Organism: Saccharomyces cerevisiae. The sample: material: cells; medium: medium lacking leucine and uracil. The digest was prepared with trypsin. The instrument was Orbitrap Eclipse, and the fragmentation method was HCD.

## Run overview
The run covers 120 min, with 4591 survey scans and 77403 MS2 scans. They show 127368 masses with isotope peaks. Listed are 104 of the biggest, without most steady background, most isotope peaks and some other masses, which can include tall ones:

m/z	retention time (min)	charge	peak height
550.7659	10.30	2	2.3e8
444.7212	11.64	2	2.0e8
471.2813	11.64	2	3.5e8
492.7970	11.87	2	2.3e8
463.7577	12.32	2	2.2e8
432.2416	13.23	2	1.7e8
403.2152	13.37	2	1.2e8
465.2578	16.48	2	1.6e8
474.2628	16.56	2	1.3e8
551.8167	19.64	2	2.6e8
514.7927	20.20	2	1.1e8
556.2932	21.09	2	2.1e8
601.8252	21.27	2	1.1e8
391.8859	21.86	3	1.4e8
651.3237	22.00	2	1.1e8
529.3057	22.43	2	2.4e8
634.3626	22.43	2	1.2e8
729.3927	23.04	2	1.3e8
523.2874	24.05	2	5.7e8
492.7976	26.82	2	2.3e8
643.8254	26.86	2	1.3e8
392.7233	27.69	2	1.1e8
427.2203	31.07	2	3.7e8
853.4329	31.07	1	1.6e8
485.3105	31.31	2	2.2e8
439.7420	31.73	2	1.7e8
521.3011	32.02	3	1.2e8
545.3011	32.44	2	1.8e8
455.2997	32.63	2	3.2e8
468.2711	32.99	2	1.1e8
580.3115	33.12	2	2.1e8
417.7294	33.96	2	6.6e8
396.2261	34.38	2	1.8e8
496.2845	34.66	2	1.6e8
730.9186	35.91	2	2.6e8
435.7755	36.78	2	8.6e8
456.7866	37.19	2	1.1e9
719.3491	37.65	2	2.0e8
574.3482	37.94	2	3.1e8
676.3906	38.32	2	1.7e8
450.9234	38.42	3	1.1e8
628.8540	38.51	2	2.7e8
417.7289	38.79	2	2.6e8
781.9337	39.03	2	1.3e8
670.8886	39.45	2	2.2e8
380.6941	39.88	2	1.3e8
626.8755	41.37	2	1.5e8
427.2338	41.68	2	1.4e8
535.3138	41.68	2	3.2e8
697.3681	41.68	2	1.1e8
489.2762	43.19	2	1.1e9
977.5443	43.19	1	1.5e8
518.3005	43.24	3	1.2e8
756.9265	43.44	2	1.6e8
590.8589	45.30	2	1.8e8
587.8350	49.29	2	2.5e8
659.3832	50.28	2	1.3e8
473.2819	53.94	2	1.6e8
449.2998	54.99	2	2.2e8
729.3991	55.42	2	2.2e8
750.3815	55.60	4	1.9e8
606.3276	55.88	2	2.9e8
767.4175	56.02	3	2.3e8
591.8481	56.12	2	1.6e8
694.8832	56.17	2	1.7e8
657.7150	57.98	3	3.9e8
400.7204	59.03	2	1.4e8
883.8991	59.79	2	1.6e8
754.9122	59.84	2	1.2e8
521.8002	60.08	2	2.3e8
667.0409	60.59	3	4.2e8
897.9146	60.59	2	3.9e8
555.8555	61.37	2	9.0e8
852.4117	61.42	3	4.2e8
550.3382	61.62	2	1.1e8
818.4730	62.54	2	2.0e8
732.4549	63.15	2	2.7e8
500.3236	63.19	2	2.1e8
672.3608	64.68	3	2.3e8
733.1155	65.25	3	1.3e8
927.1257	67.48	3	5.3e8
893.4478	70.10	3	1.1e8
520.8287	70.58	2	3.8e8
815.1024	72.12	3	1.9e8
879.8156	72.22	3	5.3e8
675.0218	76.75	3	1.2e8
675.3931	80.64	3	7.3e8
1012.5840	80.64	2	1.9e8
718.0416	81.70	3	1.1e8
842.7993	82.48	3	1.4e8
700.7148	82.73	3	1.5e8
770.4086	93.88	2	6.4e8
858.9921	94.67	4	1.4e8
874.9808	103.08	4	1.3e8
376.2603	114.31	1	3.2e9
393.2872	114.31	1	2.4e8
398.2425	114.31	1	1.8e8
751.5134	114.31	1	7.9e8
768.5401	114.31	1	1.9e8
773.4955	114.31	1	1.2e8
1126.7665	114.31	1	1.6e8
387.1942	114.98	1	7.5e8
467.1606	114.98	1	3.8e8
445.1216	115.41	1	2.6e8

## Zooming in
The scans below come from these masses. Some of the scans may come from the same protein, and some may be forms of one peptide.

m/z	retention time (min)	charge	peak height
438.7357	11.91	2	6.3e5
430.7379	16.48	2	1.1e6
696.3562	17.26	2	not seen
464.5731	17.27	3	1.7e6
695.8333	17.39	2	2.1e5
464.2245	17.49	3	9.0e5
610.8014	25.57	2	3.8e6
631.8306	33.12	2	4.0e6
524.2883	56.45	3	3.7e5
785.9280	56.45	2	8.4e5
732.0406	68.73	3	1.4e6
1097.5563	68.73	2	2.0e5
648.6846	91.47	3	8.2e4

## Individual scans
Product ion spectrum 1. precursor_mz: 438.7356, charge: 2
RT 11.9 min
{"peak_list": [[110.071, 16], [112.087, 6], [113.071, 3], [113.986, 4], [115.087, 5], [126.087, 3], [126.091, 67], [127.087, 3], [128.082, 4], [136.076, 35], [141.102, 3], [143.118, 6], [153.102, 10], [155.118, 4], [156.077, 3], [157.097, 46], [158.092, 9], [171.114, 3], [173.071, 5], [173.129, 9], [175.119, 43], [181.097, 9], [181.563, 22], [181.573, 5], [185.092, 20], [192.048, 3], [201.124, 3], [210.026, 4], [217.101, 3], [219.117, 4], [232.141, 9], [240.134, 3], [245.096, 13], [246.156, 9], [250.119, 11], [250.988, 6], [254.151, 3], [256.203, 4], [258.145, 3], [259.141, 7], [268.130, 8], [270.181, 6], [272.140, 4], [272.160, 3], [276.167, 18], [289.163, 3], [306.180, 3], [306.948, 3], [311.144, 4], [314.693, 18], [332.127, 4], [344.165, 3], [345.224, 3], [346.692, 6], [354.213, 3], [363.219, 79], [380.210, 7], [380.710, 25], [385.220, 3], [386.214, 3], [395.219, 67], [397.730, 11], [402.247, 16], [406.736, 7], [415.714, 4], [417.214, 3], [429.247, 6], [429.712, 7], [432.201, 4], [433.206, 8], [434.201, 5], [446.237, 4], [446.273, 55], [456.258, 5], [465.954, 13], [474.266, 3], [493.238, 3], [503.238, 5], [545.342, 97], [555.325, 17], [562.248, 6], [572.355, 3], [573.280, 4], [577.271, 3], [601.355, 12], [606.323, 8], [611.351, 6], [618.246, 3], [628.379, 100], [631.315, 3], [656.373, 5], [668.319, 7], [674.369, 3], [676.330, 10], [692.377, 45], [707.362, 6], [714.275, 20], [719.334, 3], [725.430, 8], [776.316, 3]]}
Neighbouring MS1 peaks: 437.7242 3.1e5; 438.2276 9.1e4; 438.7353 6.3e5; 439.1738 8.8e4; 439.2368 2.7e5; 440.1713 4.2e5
Interpreted peaks: 175.12 is y1 +R, 276.17 is y2 +T, 446.27 is y3 +K[+42.0106], 545.34 is y4 +V, 692.38 is y5 +M[+15.9949], 346.69 is y5^2+, 395.22 is y6^2+ +P, 185.09 is b2 +SP, 332.13 is b3 +M[+15.9949], 158.09 is y1-NH3, 259.14 is y2-NH3, 429.25 is y3-NH3, 628.38 is y5-CH4SO, 674.37 is y5-H2O, 314.69 is y5-CH4SO^2+, 725.43 is y6-CH4SO, 363.22 is y6-CH4SO^2+, 386.21 is y6-H2O^2+, 268.13 is b3-CH4SO, 157.10 is a2, 406.74 is precursor-CH4SO^2+, 344.17 is int. PM[+15.9949]V, 417.21 is int. M[+15.9949]VK[+42.0106], 112.09 is R-NH3 immonium, 126.09 is K(ac)-NH3 immonium, 143.12 is K(ac) immonium
Peptide call: SPM[+15.9949]VK[+42.0106]TR
Match confidence: very strong
Competing matches: -

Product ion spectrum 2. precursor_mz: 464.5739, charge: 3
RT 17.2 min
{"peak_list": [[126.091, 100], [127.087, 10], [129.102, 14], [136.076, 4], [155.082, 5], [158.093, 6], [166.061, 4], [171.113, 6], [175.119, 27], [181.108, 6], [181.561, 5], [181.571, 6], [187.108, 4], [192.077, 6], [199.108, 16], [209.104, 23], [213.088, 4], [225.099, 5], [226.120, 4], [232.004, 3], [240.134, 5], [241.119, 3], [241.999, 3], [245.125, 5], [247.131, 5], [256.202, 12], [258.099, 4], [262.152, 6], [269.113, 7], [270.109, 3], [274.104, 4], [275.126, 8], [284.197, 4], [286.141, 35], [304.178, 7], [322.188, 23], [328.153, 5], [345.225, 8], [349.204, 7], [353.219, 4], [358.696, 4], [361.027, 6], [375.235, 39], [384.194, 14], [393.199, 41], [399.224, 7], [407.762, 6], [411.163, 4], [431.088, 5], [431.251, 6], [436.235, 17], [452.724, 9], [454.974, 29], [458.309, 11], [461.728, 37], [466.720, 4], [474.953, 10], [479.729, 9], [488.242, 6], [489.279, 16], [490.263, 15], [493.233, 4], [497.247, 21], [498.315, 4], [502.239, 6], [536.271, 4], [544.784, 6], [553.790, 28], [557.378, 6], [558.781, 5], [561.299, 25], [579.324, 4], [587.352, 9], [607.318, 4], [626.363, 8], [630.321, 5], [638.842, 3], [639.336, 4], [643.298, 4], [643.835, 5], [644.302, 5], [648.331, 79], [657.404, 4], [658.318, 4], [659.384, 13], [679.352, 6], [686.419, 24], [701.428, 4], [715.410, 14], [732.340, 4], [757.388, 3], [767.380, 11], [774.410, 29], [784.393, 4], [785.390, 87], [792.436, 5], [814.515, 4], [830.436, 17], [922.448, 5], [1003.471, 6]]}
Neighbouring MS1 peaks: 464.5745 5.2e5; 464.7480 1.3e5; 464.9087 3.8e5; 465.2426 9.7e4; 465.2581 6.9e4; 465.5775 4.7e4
Interpreted peaks: 175.12 is y1 +R, 262.15 is y2 +S, 375.24 is y3 +L, 490.26 is y4 +D, 561.30 is y5 +A, 648.33 is y6 +S, 785.39 is y7 +H, 393.20 is y7^2+, 922.45 is y8 +H, 461.73 is y8^2+, 497.25 is y9^2+ +A, 553.79 is y10^2+ +L, 638.84 is y11^2+ +K[+42.0106], 286.14 is b2 +DK[+42.0106], 399.22 is b3 +L, 607.32 is b5 +AH, 158.09 is y1-NH3, 245.13 is y2-NH3, 630.32 is y6-H2O, 767.38 is y7-H2O, 384.19 is y7-H2O^2+, 452.72 is y8-H2O^2+, 488.24 is y9-H2O^2+, 544.78 is y10-H2O^2+, 269.11 is b2-NH3, 579.32 is a5, 181.11 is int. AH-CO, 209.10 is int. AH, 225.10 is int. HS, 247.13 is int. HH-CO, 256.20 is int. K[+42.0106]L-CO, 274.10 is int. SAD, 275.13 is int. HH, 284.20 is int. K[+42.0106]L, 322.19 is int. LAH, 411.16 is int. HSAD, 126.09 is K(ac)-NH3 immonium
Peptide call: DK[+42.0106]LAHHSADLSR
Match confidence: very strong
Competing matches: -

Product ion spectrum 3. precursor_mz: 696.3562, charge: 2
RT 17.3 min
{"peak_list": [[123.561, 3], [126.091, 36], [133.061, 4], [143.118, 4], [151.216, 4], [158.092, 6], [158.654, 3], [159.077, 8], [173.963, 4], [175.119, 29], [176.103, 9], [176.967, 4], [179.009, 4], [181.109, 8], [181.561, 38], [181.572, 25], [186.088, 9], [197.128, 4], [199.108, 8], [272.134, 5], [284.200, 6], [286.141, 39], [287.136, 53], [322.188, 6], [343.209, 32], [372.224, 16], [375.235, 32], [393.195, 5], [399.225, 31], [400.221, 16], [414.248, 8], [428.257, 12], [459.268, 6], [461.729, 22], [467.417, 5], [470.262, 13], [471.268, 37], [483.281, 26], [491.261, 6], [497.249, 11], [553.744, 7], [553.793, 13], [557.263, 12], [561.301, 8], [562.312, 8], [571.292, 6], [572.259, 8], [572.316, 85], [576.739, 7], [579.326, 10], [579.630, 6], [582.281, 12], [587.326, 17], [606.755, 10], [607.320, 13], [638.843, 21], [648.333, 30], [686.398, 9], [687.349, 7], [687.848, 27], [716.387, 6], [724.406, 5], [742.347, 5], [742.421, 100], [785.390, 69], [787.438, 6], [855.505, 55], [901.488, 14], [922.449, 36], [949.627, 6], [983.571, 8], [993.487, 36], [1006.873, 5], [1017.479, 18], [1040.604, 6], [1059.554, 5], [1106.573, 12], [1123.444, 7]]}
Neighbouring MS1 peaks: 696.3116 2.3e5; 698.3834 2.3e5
The same neutral mass as scan 2, in a different charge state and at about the same time. The peaks in common include that scan's y6, y7, y7^2+, y8, y8^2+, y9^2+, y10^2+ and y11^2+.
Interpreted peaks: 175.12 is y1 +R, 375.24 is y3 +LS, 561.30 is y5 +AD, 648.33 is y6 +S, 785.39 is y7 +H, 393.20 is y7^2+, 922.45 is y8 +H, 461.73 is y8^2+, 993.49 is y9 +A, 497.25 is y9^2+, 1106.57 is y10 +L, 553.79 is y10^2+, 638.84 is y11^2+ +K[+42.0106], 286.14 is b2 +DK[+42.0106], 399.23 is b3 +L, 470.26 is b4 +A, 607.32 is b5 +H, 1017.48 is b9, 158.09 is y1-NH3, 579.33 is a5, 687.35 is precursor-H2O^2+, 687.85 is precursor-NH3^2+, 322.19 is int. LAH, 126.09 is K(ac)-NH3 immonium, 143.12 is K(ac) immonium
Peptide call: DK[+42.0106]LAHHSADLSR
Match confidence: very strong
Competing matches: -

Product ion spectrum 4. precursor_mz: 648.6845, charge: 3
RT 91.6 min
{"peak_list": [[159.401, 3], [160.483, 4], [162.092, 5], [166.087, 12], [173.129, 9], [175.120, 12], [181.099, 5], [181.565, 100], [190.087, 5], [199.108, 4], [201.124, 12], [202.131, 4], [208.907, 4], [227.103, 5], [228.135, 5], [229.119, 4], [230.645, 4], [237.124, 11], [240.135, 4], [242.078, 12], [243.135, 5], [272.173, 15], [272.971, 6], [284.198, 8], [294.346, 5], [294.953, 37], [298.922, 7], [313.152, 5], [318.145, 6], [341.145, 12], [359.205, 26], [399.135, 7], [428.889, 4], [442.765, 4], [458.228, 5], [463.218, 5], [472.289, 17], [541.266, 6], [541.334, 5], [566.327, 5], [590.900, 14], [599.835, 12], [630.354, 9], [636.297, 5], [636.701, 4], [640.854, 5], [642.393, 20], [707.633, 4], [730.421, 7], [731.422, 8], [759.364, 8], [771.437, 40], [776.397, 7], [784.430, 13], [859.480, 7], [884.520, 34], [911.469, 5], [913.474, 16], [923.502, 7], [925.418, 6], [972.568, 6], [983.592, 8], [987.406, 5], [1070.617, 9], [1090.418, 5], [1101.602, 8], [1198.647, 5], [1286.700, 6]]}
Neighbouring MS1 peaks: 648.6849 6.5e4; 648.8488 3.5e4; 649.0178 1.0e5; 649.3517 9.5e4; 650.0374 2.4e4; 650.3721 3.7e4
Interpreted peaks: 175.12 is y1 +R, 272.17 is y2 +P, 359.21 is y3 +S, 472.29 is y4 +L, 642.39 is y5 +K[+42.0106], 771.44 is y6 +E, 884.52 is y7 +L, 442.77 is y7^2+, 983.59 is y8 +V, 1070.62 is y9 +S, 1286.70 is y11 +DT, 458.23 is b5, 228.14 is y4-NH3^2+, 242.08 is b3-H2O, 341.15 is b4-H2O
Peptide call: N[+0.9840]GSVVSIDTSVLEK[+42.0106]LSPR
Match confidence: strong
Competing matches: -

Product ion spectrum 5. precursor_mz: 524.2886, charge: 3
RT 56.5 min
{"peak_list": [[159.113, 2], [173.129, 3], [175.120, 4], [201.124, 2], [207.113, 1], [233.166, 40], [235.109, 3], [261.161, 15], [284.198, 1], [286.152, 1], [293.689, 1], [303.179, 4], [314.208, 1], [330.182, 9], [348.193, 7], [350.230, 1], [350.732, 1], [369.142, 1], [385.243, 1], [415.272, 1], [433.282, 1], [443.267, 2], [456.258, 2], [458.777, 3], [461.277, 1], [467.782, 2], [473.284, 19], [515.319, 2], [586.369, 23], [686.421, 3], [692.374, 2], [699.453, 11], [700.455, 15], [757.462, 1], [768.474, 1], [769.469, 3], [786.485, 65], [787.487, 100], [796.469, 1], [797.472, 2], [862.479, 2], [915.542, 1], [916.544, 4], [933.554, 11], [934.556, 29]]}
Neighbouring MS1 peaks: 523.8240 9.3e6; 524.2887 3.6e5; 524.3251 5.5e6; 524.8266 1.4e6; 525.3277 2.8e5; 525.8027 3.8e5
Interpreted peaks: 175.12 is y1 +R, 686.42 is y5, 757.46 is y6 +A, 369.14 is b3-H2O
Peptide call: EEQLVNTAVK[+42.0106]ELR
Match confidence: moderate
Competing matches: -

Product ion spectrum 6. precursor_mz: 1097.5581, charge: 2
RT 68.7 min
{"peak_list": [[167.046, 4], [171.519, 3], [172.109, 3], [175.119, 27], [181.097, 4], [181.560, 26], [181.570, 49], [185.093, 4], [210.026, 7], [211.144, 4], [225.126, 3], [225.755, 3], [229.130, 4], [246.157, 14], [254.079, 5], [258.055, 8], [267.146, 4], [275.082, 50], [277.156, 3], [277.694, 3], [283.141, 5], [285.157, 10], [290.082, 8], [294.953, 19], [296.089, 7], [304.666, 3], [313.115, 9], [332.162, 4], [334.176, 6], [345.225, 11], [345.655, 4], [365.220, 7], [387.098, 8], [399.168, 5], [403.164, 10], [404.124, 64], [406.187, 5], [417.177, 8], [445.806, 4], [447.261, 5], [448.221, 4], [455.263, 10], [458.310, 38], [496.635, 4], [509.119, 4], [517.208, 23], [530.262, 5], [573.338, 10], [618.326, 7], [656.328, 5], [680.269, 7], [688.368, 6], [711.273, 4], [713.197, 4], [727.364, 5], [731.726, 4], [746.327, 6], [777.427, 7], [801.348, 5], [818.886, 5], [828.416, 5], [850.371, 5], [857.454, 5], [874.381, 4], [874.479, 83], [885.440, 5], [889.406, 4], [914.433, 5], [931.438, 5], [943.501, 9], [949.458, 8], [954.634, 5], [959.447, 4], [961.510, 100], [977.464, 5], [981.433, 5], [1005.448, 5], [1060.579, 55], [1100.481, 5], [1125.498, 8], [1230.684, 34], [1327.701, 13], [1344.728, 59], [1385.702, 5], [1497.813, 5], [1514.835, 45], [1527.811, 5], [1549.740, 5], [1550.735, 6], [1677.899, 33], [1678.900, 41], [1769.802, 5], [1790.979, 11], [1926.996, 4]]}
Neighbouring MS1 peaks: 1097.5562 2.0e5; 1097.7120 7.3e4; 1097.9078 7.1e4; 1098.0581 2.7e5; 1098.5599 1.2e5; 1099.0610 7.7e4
Interpreted peaks: 175.12 is y1 +R, 246.16 is y2 +A, 345.23 is y3 +V, 458.31 is y4 +I, 573.34 is y5 +D, 777.43 is y7 +GF, 874.48 is y8 +P, 961.51 is y9 +S, 1060.58 is y10 +V, 1230.68 is y11 +K[+42.0106], 1344.73 is y12 +N, 1514.84 is y13 +K[+42.0106], 1677.90 is y14 +Y, 1790.98 is y15 +L, 275.08 is b2 +NC[+57.0215], 404.12 is b3 +E, 517.21 is b4 +L, 680.27 is b5 +Y, 850.37 is b6 +K[+42.0106], 229.13 is y2-NH3, 857.45 is y8-NH3, 943.50 is y9-H2O, 1327.70 is y12-NH3, 1497.81 is y13-NH3, 258.06 is b2-NH3, 387.10 is b3-NH3, 185.09 is int. SP, 277.16 is int. LY, 285.16 is int. K[+42.0106]N, 290.08 is int. C[+57.0215]E, 334.18 is int. YK[+42.0106], 403.16 is int. C[+57.0215]EL, 417.18 is int. PGFD, 447.26 is int. LYK[+42.0106], 448.22 is int. YK[+42.0106]N, 455.26 is int. K[+42.0106]NK[+42.0106], 530.26 is int. PGFDI, 618.33 is int. YK[+42.0106]NK[+42.0106], 1678.90 is y14 M+1
Peptide call: NC[+57.0215]ELYK[+42.0106]NK[+42.0106]VSPGFDIVAR
Match confidence: strong
Competing matches: -

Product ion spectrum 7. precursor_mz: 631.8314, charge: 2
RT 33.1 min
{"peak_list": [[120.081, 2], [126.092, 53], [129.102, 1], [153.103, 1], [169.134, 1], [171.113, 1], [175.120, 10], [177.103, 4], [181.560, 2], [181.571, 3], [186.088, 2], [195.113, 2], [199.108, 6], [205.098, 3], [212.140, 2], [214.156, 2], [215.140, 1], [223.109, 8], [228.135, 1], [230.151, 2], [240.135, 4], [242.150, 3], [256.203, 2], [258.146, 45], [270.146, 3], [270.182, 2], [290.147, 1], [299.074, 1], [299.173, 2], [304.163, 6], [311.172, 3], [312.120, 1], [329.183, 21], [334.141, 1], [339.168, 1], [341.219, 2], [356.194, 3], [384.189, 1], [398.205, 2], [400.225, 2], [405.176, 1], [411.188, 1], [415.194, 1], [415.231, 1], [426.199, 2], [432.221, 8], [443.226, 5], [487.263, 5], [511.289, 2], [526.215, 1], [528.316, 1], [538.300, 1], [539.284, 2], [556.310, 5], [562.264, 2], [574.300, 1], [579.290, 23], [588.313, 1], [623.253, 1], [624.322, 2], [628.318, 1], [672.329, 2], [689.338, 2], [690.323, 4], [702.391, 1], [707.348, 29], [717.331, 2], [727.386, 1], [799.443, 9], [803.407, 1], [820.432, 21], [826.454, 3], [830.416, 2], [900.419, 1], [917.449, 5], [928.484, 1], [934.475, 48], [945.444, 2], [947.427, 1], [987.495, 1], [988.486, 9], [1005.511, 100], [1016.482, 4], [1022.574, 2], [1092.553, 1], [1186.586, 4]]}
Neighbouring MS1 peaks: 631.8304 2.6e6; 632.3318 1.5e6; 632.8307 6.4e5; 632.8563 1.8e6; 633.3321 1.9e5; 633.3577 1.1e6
Interpreted peaks: 175.12 is y1 +R, 304.16 is y2 +E, 432.22 is y3 +Q, 579.29 is y4 +F, 707.35 is y5 +Q, 820.43 is y6 +L, 934.48 is y7 +N, 1005.51 is y8 +A, 588.31 is y9^2+ +K[+42.0106], 258.15 is b2 +SK[+42.0106], 329.18 is b3 +A, 443.23 is b4 +N, 556.31 is b5 +L, 415.19 is y3-NH3, 562.26 is y4-NH3, 689.34 is y5-H2O, 690.32 is y5-NH3, 803.41 is y6-NH3, 917.45 is y7-NH3, 987.50 is y8-H2O, 988.49 is y8-NH3, 240.14 is b2-H2O, 311.17 is b3-H2O, 426.20 is b4-NH3, 538.30 is b5-H2O, 539.28 is b5-NH3, 270.15 is b5-NH3^2+, 230.15 is a2, 415.23 is a4, 528.32 is a5, 186.09 is int. AN, 214.16 is int. K[+42.0106]A-CO, 228.14 is int. NL, 242.15 is int. K[+42.0106]A, 299.17 is int. ANL, 356.19 is int. K[+42.0106]AN, 405.18 is int. FQE, 120.08 is F immonium, 126.09 is K(ac)-NH3 immonium
Peptide call: SK[+42.0106]ANLQFQER
Match confidence: very strong
Competing matches: -

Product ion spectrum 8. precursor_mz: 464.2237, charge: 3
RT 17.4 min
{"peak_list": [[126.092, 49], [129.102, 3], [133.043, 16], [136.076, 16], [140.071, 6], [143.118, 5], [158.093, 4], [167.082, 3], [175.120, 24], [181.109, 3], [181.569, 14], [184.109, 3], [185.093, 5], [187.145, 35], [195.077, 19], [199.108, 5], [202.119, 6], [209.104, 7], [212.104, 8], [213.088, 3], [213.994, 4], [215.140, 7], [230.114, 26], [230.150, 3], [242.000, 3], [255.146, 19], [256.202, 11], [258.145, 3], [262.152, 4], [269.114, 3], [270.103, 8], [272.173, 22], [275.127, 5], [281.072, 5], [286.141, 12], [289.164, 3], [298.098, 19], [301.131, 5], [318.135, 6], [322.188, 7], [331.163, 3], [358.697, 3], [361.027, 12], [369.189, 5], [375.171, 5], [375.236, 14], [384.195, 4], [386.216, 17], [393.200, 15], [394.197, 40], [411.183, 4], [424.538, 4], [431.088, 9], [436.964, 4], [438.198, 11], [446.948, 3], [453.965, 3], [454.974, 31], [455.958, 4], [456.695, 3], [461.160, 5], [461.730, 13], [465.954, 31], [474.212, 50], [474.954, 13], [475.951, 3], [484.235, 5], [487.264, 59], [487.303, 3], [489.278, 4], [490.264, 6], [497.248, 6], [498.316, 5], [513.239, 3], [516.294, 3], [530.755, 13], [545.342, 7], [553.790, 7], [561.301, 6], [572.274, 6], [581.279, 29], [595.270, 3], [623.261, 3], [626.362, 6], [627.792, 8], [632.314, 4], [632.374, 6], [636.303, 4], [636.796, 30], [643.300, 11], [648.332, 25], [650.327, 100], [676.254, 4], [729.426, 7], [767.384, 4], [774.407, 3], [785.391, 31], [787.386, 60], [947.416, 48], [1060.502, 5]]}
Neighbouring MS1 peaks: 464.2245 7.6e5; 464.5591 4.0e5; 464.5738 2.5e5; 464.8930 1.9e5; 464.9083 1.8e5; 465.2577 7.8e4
Interpreted peaks: 175.12 is y1 +R, 272.17 is y2 +P, 386.22 is y3 +N, 487.26 is y4 +T, 650.33 is y5 +Y, 787.39 is y6 +H, 394.20 is y6^2+, 947.42 is y7 +C[+57.0215], 474.21 is y7^2+, 1060.50 is y8 +L, 530.76 is y8^2+, 581.28 is y9^2+ +T, 230.11 is b2 +TQ, 331.16 is b3 +T, 158.09 is y1-NH3, 255.15 is y2-NH3, 369.19 is y3-NH3, 632.31 is y5-H2O, 572.27 is y9-H2O^2+, 636.30 is y10-H2O^2+, 636.80 is y10-NH3^2+, 212.10 is b2-H2O, 213.09 is b2-NH3, 202.12 is a2, 187.15 is int. TL-CO, 215.14 is int. TL, 270.10 is int. C[+57.0215]H-CO, 298.10 is int. C[+57.0215]H, 301.13 is int. HY, 375.17 is int. TLC[+57.0215], 411.18 is int. LC[+57.0215]H, 461.16 is int. C[+57.0215]HY, 133.04 is C(cam) immonium, 136.08 is Y immonium
Peptide call: TQTLC[+57.0215]HYTNPR
Match confidence: very strong
Competing matches: -

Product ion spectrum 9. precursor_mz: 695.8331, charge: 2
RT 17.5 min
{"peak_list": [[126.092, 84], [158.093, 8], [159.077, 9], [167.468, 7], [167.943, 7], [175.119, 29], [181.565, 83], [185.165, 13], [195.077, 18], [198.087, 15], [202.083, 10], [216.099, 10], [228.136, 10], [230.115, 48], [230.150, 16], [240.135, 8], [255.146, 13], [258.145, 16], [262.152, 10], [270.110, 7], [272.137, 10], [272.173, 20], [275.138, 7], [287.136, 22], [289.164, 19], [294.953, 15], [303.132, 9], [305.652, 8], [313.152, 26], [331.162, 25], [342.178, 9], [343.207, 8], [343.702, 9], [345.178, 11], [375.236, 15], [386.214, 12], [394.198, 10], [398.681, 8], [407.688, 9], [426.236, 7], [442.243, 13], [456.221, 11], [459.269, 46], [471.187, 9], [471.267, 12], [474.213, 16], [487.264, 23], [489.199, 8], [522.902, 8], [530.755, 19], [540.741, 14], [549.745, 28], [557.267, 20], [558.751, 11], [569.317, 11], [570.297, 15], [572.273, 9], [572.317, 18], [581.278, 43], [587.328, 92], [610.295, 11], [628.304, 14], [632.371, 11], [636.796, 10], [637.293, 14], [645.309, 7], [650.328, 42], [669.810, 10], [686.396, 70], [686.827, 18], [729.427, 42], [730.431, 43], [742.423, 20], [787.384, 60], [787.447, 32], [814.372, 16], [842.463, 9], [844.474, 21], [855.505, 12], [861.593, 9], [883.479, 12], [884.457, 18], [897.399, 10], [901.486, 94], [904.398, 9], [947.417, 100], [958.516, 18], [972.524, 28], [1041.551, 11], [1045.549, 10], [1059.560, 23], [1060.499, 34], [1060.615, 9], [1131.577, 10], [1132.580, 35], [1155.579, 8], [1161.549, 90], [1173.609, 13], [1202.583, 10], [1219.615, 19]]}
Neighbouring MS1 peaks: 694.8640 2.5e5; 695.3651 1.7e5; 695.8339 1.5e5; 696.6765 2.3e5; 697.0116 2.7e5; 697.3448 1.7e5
The same neutral mass as scan 8, at another charge and at about the same time. Shared peaks include that scan's y5, y6, y6^2+, y7, y7^2+, y8, y8^2+ and y9^2+.
Interpreted peaks: 175.12 is y1 +R, 272.17 is y2 +P, 386.21 is y3 +N, 487.26 is y4 +T, 650.33 is y5 +Y, 787.38 is y6 +H, 394.20 is y6^2+, 947.42 is y7 +C[+57.0215], 474.21 is y7^2+, 1060.50 is y8 +L, 530.76 is y8^2+, 1161.55 is y9 +T, 581.28 is y9^2+, 645.31 is y10^2+ +Q, 230.12 is b2 +TQ, 331.16 is b3 +T, 904.40 is b7, 158.09 is y1-NH3, 255.15 is y2-NH3, 572.27 is y9-H2O^2+, 636.80 is y10-NH3^2+, 313.15 is b3-H2O, 426.24 is b4-H2O, 686.83 is precursor-H2O^2+, 637.29 is y10-NH3^2+ M+1
Peptide call: TQTLC[+57.0215]HYTNPR
Match confidence: very strong
Competing matches: -

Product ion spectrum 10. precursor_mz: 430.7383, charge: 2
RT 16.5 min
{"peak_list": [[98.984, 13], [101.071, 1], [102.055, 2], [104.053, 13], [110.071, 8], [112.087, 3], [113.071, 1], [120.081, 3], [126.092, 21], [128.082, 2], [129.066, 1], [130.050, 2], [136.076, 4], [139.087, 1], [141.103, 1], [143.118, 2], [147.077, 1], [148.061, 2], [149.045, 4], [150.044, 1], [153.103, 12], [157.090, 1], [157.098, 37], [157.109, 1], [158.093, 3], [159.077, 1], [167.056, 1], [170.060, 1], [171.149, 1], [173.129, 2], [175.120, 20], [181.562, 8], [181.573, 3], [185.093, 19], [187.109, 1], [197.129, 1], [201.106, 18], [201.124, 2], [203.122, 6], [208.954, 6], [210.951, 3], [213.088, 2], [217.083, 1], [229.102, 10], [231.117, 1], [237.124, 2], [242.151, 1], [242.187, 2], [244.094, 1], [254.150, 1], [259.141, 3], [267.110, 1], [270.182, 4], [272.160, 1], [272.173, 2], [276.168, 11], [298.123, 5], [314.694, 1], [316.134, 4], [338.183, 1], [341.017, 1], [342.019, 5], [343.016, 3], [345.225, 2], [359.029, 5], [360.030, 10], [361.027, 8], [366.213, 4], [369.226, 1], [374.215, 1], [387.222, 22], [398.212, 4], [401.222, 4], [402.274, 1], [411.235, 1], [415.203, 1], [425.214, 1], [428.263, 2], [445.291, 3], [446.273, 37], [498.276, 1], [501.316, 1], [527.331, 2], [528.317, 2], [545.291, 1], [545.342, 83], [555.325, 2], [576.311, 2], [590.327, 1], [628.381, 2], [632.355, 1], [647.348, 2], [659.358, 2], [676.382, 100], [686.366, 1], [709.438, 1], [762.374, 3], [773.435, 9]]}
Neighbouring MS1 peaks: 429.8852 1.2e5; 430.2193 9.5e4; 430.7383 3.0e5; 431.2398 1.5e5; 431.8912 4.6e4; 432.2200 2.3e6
Compared with scan 1, this peptide measures about 15.99 Da lighter. The peaks in common include that scan's b2, y1, y2, y3 and y4. Shifted by that mass, divided by the ion's charge: scan 1's b3 to 316.13, y5 to 676.38, y6^2+ to 387.22.
Interpreted peaks: 175.12 is y1 +R, 276.17 is y2 +T, 446.27 is y3 +K[+42.0106], 545.34 is y4 +V, 676.38 is y5 +M, 773.44 is y6 +P, 387.22 is y6^2+, 185.09 is b2 +SP, 316.13 is b3 +M, 415.20 is b4 +V, 157.11 is y1-H2O, 158.09 is y1-NH3, 259.14 is y2-NH3, 428.26 is y3-H2O, 527.33 is y4-H2O, 528.32 is y4-NH3, 659.36 is y5-NH3, 298.12 is b3-H2O, 157.10 is a2, 201.11 is int. PM-CO, 203.12 is int. MV-CO, 229.10 is int. PM, 231.12 is int. MV, 242.19 is int. VK[+42.0106]-CO, 254.15 is int. K[+42.0106]T-H2O, 270.18 is int. VK[+42.0106], 272.16 is int. K[+42.0106]T, 401.22 is int. MVK[+42.0106], 498.28 is int. PMVK[+42.0106], 104.05 is M immonium, 112.09 is R-NH3 immonium, 126.09 is K(ac)-NH3 immonium, 143.12 is K(ac) immonium
Peptide call: SPMVK[+42.0106]TR
Match confidence: very strong
Competing matches: -

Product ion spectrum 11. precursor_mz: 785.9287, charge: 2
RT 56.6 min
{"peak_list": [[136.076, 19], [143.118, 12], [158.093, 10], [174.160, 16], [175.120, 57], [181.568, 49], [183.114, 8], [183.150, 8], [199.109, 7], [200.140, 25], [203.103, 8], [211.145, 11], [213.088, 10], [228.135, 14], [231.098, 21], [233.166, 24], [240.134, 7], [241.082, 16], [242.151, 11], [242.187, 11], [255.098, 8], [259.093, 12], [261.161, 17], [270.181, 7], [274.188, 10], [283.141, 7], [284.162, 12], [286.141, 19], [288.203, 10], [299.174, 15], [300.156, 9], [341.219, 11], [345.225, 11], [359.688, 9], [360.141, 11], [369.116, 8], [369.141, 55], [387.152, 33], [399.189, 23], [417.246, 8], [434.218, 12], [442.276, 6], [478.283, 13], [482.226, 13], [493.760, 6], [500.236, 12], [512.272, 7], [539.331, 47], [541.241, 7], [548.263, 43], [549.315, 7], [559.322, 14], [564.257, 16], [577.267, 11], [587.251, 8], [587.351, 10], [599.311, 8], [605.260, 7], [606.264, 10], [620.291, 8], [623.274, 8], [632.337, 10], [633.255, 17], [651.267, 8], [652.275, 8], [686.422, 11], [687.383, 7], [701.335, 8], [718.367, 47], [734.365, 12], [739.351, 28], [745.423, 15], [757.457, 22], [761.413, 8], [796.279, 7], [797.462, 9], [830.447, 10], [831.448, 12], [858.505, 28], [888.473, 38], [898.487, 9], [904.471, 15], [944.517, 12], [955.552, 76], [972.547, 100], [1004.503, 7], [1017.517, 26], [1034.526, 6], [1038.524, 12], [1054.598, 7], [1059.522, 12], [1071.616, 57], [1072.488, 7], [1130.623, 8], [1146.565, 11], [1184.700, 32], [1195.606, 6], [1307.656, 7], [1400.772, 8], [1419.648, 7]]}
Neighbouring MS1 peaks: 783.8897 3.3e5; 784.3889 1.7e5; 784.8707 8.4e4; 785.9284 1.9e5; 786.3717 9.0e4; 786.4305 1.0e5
Interpreted peaks: 175.12 is y1 +R, 288.20 is y2 +L, 417.25 is y3 +E, 587.35 is y4 +K[+42.0106], 686.42 is y5 +V, 757.46 is y6 +A, 858.51 is y7 +T, 972.55 is y8 +N, 1071.62 is y9 +V, 1184.70 is y10 +L, 259.09 is b2 +EE, 387.15 is b3 +Q, 500.24 is b4 +L, 599.31 is b5 +V, 158.09 is y1-NH3, 1054.60 is y9-NH3, 241.08 is b2-H2O, 369.14 is b3-H2O, 482.23 is b4-H2O, 231.10 is a2, 341.22 is int. QLV, 143.12 is K(ac) immonium
Peptide call: EEQLVNTAVK[+42.0106]ELR
Match confidence: very strong
Competing matches: -

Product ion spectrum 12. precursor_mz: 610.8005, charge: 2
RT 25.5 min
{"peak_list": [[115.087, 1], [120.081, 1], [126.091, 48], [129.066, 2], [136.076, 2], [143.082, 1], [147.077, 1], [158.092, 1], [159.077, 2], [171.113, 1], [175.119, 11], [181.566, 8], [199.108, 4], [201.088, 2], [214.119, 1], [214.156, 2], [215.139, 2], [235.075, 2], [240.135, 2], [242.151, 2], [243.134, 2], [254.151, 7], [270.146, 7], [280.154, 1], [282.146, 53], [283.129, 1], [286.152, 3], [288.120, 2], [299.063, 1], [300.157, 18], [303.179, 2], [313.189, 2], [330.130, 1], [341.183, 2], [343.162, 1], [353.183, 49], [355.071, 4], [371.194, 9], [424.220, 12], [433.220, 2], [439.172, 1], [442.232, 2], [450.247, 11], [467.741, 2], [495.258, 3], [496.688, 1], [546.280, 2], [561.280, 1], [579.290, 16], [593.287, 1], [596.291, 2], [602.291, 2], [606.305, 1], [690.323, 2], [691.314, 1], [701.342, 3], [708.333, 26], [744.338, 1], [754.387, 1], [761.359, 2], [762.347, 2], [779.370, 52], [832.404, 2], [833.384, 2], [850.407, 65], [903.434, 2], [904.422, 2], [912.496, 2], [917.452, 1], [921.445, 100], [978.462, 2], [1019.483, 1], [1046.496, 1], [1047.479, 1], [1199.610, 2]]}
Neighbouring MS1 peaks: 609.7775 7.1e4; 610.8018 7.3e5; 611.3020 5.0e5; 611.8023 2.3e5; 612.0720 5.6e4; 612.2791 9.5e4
Interpreted peaks: 175.12 is y1 +R, 303.18 is y2 +Q, 450.25 is y3 +F, 579.29 is y4 +E, 708.33 is y5 +E, 779.37 is y6 +A, 850.41 is y7 +A, 921.45 is y8 +A, 546.28 is y9^2+ +K[+42.0106], 300.16 is b2 +EK[+42.0106], 371.19 is b3 +A, 442.23 is b4 +A, 158.09 is y1-NH3, 286.15 is y2-NH3, 433.22 is y3-NH3, 561.28 is y4-H2O, 690.32 is y5-H2O, 691.31 is y5-NH3, 761.36 is y6-H2O, 762.35 is y6-NH3, 832.40 is y7-H2O, 833.38 is y7-NH3, 903.43 is y8-H2O, 904.42 is y8-NH3, 282.15 is b2-H2O, 283.13 is b2-NH3, 353.18 is b3-H2O, 424.22 is b4-H2O, 495.26 is b5-H2O, 602.29 is precursor-NH3^2+, 115.09 is int. AA-CO, 143.08 is int. AA, 201.09 is int. AE, 214.12 is int. AAA, 214.16 is int. K[+42.0106]A-CO, 242.15 is int. K[+42.0106]A, 313.19 is int. K[+42.0106]AA, 330.13 is int. AEE, 343.16 is int. AAAE, 120.08 is F immonium, 126.09 is K(ac)-NH3 immonium
Peptide call: EK[+42.0106]AAAEEFQR
Match confidence: very strong
Competing matches: -

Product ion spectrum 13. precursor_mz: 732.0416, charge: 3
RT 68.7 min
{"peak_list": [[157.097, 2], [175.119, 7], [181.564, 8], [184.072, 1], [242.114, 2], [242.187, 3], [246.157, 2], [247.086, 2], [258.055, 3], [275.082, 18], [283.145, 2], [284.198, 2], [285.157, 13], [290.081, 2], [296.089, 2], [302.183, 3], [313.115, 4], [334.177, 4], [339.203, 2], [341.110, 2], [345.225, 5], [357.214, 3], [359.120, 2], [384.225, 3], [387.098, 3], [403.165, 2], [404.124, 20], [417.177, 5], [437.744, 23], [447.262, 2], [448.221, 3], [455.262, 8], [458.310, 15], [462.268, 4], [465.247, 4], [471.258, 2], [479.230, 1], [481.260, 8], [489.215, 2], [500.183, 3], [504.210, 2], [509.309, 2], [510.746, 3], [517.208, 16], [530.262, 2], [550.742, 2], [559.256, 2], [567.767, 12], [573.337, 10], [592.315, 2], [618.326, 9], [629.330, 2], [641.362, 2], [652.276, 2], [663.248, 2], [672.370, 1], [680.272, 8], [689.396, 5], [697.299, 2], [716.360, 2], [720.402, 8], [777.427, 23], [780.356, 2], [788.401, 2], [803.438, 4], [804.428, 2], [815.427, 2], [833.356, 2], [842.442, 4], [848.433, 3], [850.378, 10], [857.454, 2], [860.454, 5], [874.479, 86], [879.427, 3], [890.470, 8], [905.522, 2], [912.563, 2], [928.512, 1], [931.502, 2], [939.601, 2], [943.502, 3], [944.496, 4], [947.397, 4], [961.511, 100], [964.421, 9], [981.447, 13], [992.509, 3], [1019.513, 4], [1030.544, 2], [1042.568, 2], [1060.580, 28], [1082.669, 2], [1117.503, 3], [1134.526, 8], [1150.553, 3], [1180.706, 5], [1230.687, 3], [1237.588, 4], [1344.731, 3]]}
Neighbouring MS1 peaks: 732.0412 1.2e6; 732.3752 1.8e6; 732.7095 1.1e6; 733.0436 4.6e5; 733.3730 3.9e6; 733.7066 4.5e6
Same neutral mass as scan 6, in a different charge state and at about the same time. The peaks in common include that scan's y4, y5, y7, y8, y9, y10, y11 and y12.
Interpreted peaks: 175.12 is y1 +R, 246.16 is y2 +A, 345.23 is y3 +V, 458.31 is y4 +I, 573.34 is y5 +D, 720.40 is y6 +F, 777.43 is y7 +G, 874.48 is y8 +P, 437.74 is y8^2+, 961.51 is y9 +S, 481.26 is y9^2+, 1060.58 is y10 +V, 1230.69 is y11 +K[+42.0106], 1344.73 is y12 +N, 275.08 is b2 +NC[+57.0215], 404.12 is b3 +E, 517.21 is b4 +L, 680.27 is b5 +Y, 850.38 is b6 +K[+42.0106], 964.42 is b7 +N, 1134.53 is b8 +K[+42.0106], 567.77 is b8^2+, 857.45 is y8-NH3, 943.50 is y9-H2O, 1042.57 is y10-H2O, 258.06 is b2-NH3, 387.10 is b3-NH3, 500.18 is b4-NH3, 663.25 is b5-NH3, 833.36 is b6-NH3, 417.18 is b6-NH3^2+, 947.40 is b7-NH3, 1117.50 is b8-NH3, 559.26 is b8-NH3^2+, 247.09 is a2, 489.22 is a4, 652.28 is a5, 242.11 is int. SPG, 284.20 is int. IVA, 285.16 is int. K[+42.0106]N, 290.08 is int. C[+57.0215]E, 334.18 is int. YK[+42.0106], 339.20 is int. K[+42.0106]VS-H2O, 357.21 is int. K[+42.0106]VS, 384.23 is int. NK[+42.0106]V, 403.17 is int. C[+57.0215]EL, 447.26 is int. LYK[+42.0106], 448.22 is int. YK[+42.0106]N, 455.26 is int. K[+42.0106]NK[+42.0106], 471.26 is int. NK[+42.0106]VS, 530.26 is int. PGFDI, 618.33 is int. YK[+42.0106]NK[+42.0106], 629.33 is int. PGFDIV
Peptide call: NC[+57.0215]ELYK[+42.0106]NK[+42.0106]VSPGFDIVAR
Match confidence: strong
Competing matches: -

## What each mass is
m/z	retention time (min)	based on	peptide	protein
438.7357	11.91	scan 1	SPM[+15.9949]VK[+42.0106]TR	SHE10
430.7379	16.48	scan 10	SPMVK[+42.0106]TR	SHE10
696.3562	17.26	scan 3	DK[+42.0106]LAHHSADLSR	SHE10
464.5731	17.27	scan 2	DK[+42.0106]LAHHSADLSR	SHE10
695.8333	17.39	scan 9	TQTLC[+57.0215]HYTNPR	SHE10
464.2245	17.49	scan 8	TQTLC[+57.0215]HYTNPR	SHE10
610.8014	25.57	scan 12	EK[+42.0106]AAAEEFQR	SHE10
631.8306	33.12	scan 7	SK[+42.0106]ANLQFQER	SHE10
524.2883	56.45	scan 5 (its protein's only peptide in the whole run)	EEQLVNTAVK[+42.0106]ELR (uncertain)	MDH3, if the peptide is right (rests on one peptide)
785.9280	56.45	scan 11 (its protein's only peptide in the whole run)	EEQLVNTAVK[+42.0106]ELR	MDH3 (rests on one peptide)
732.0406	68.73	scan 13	NC[+57.0215]ELYK[+42.0106]NK[+42.0106]VSPGFDIVAR	SHE10
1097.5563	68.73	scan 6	NC[+57.0215]ELYK[+42.0106]NK[+42.0106]VSPGFDIVAR	SHE10
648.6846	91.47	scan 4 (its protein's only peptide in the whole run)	N[+0.9840]GSVVSIDTSVLEK[+42.0106]LSPR	MDH3 (rests on one peptide)

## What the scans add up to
- Scans 1, 2, 3, 6, 7, 8, 9, 10, 12 and 13: 6 peptides of Outer spore wall assembly protein SHE10 (SHE10, P53075). These scans cover residues 34-44, 53-70, 117-123, 477-488, 516-525 and 536-545 of its 577 residues.
- Scans 4 and 11: 2 peptides of Malate dehydrogenase, peroxisomal (MDH3, P32419). These scans cover residues 297-327 of its 343 residues. Scan 5 may belong here too.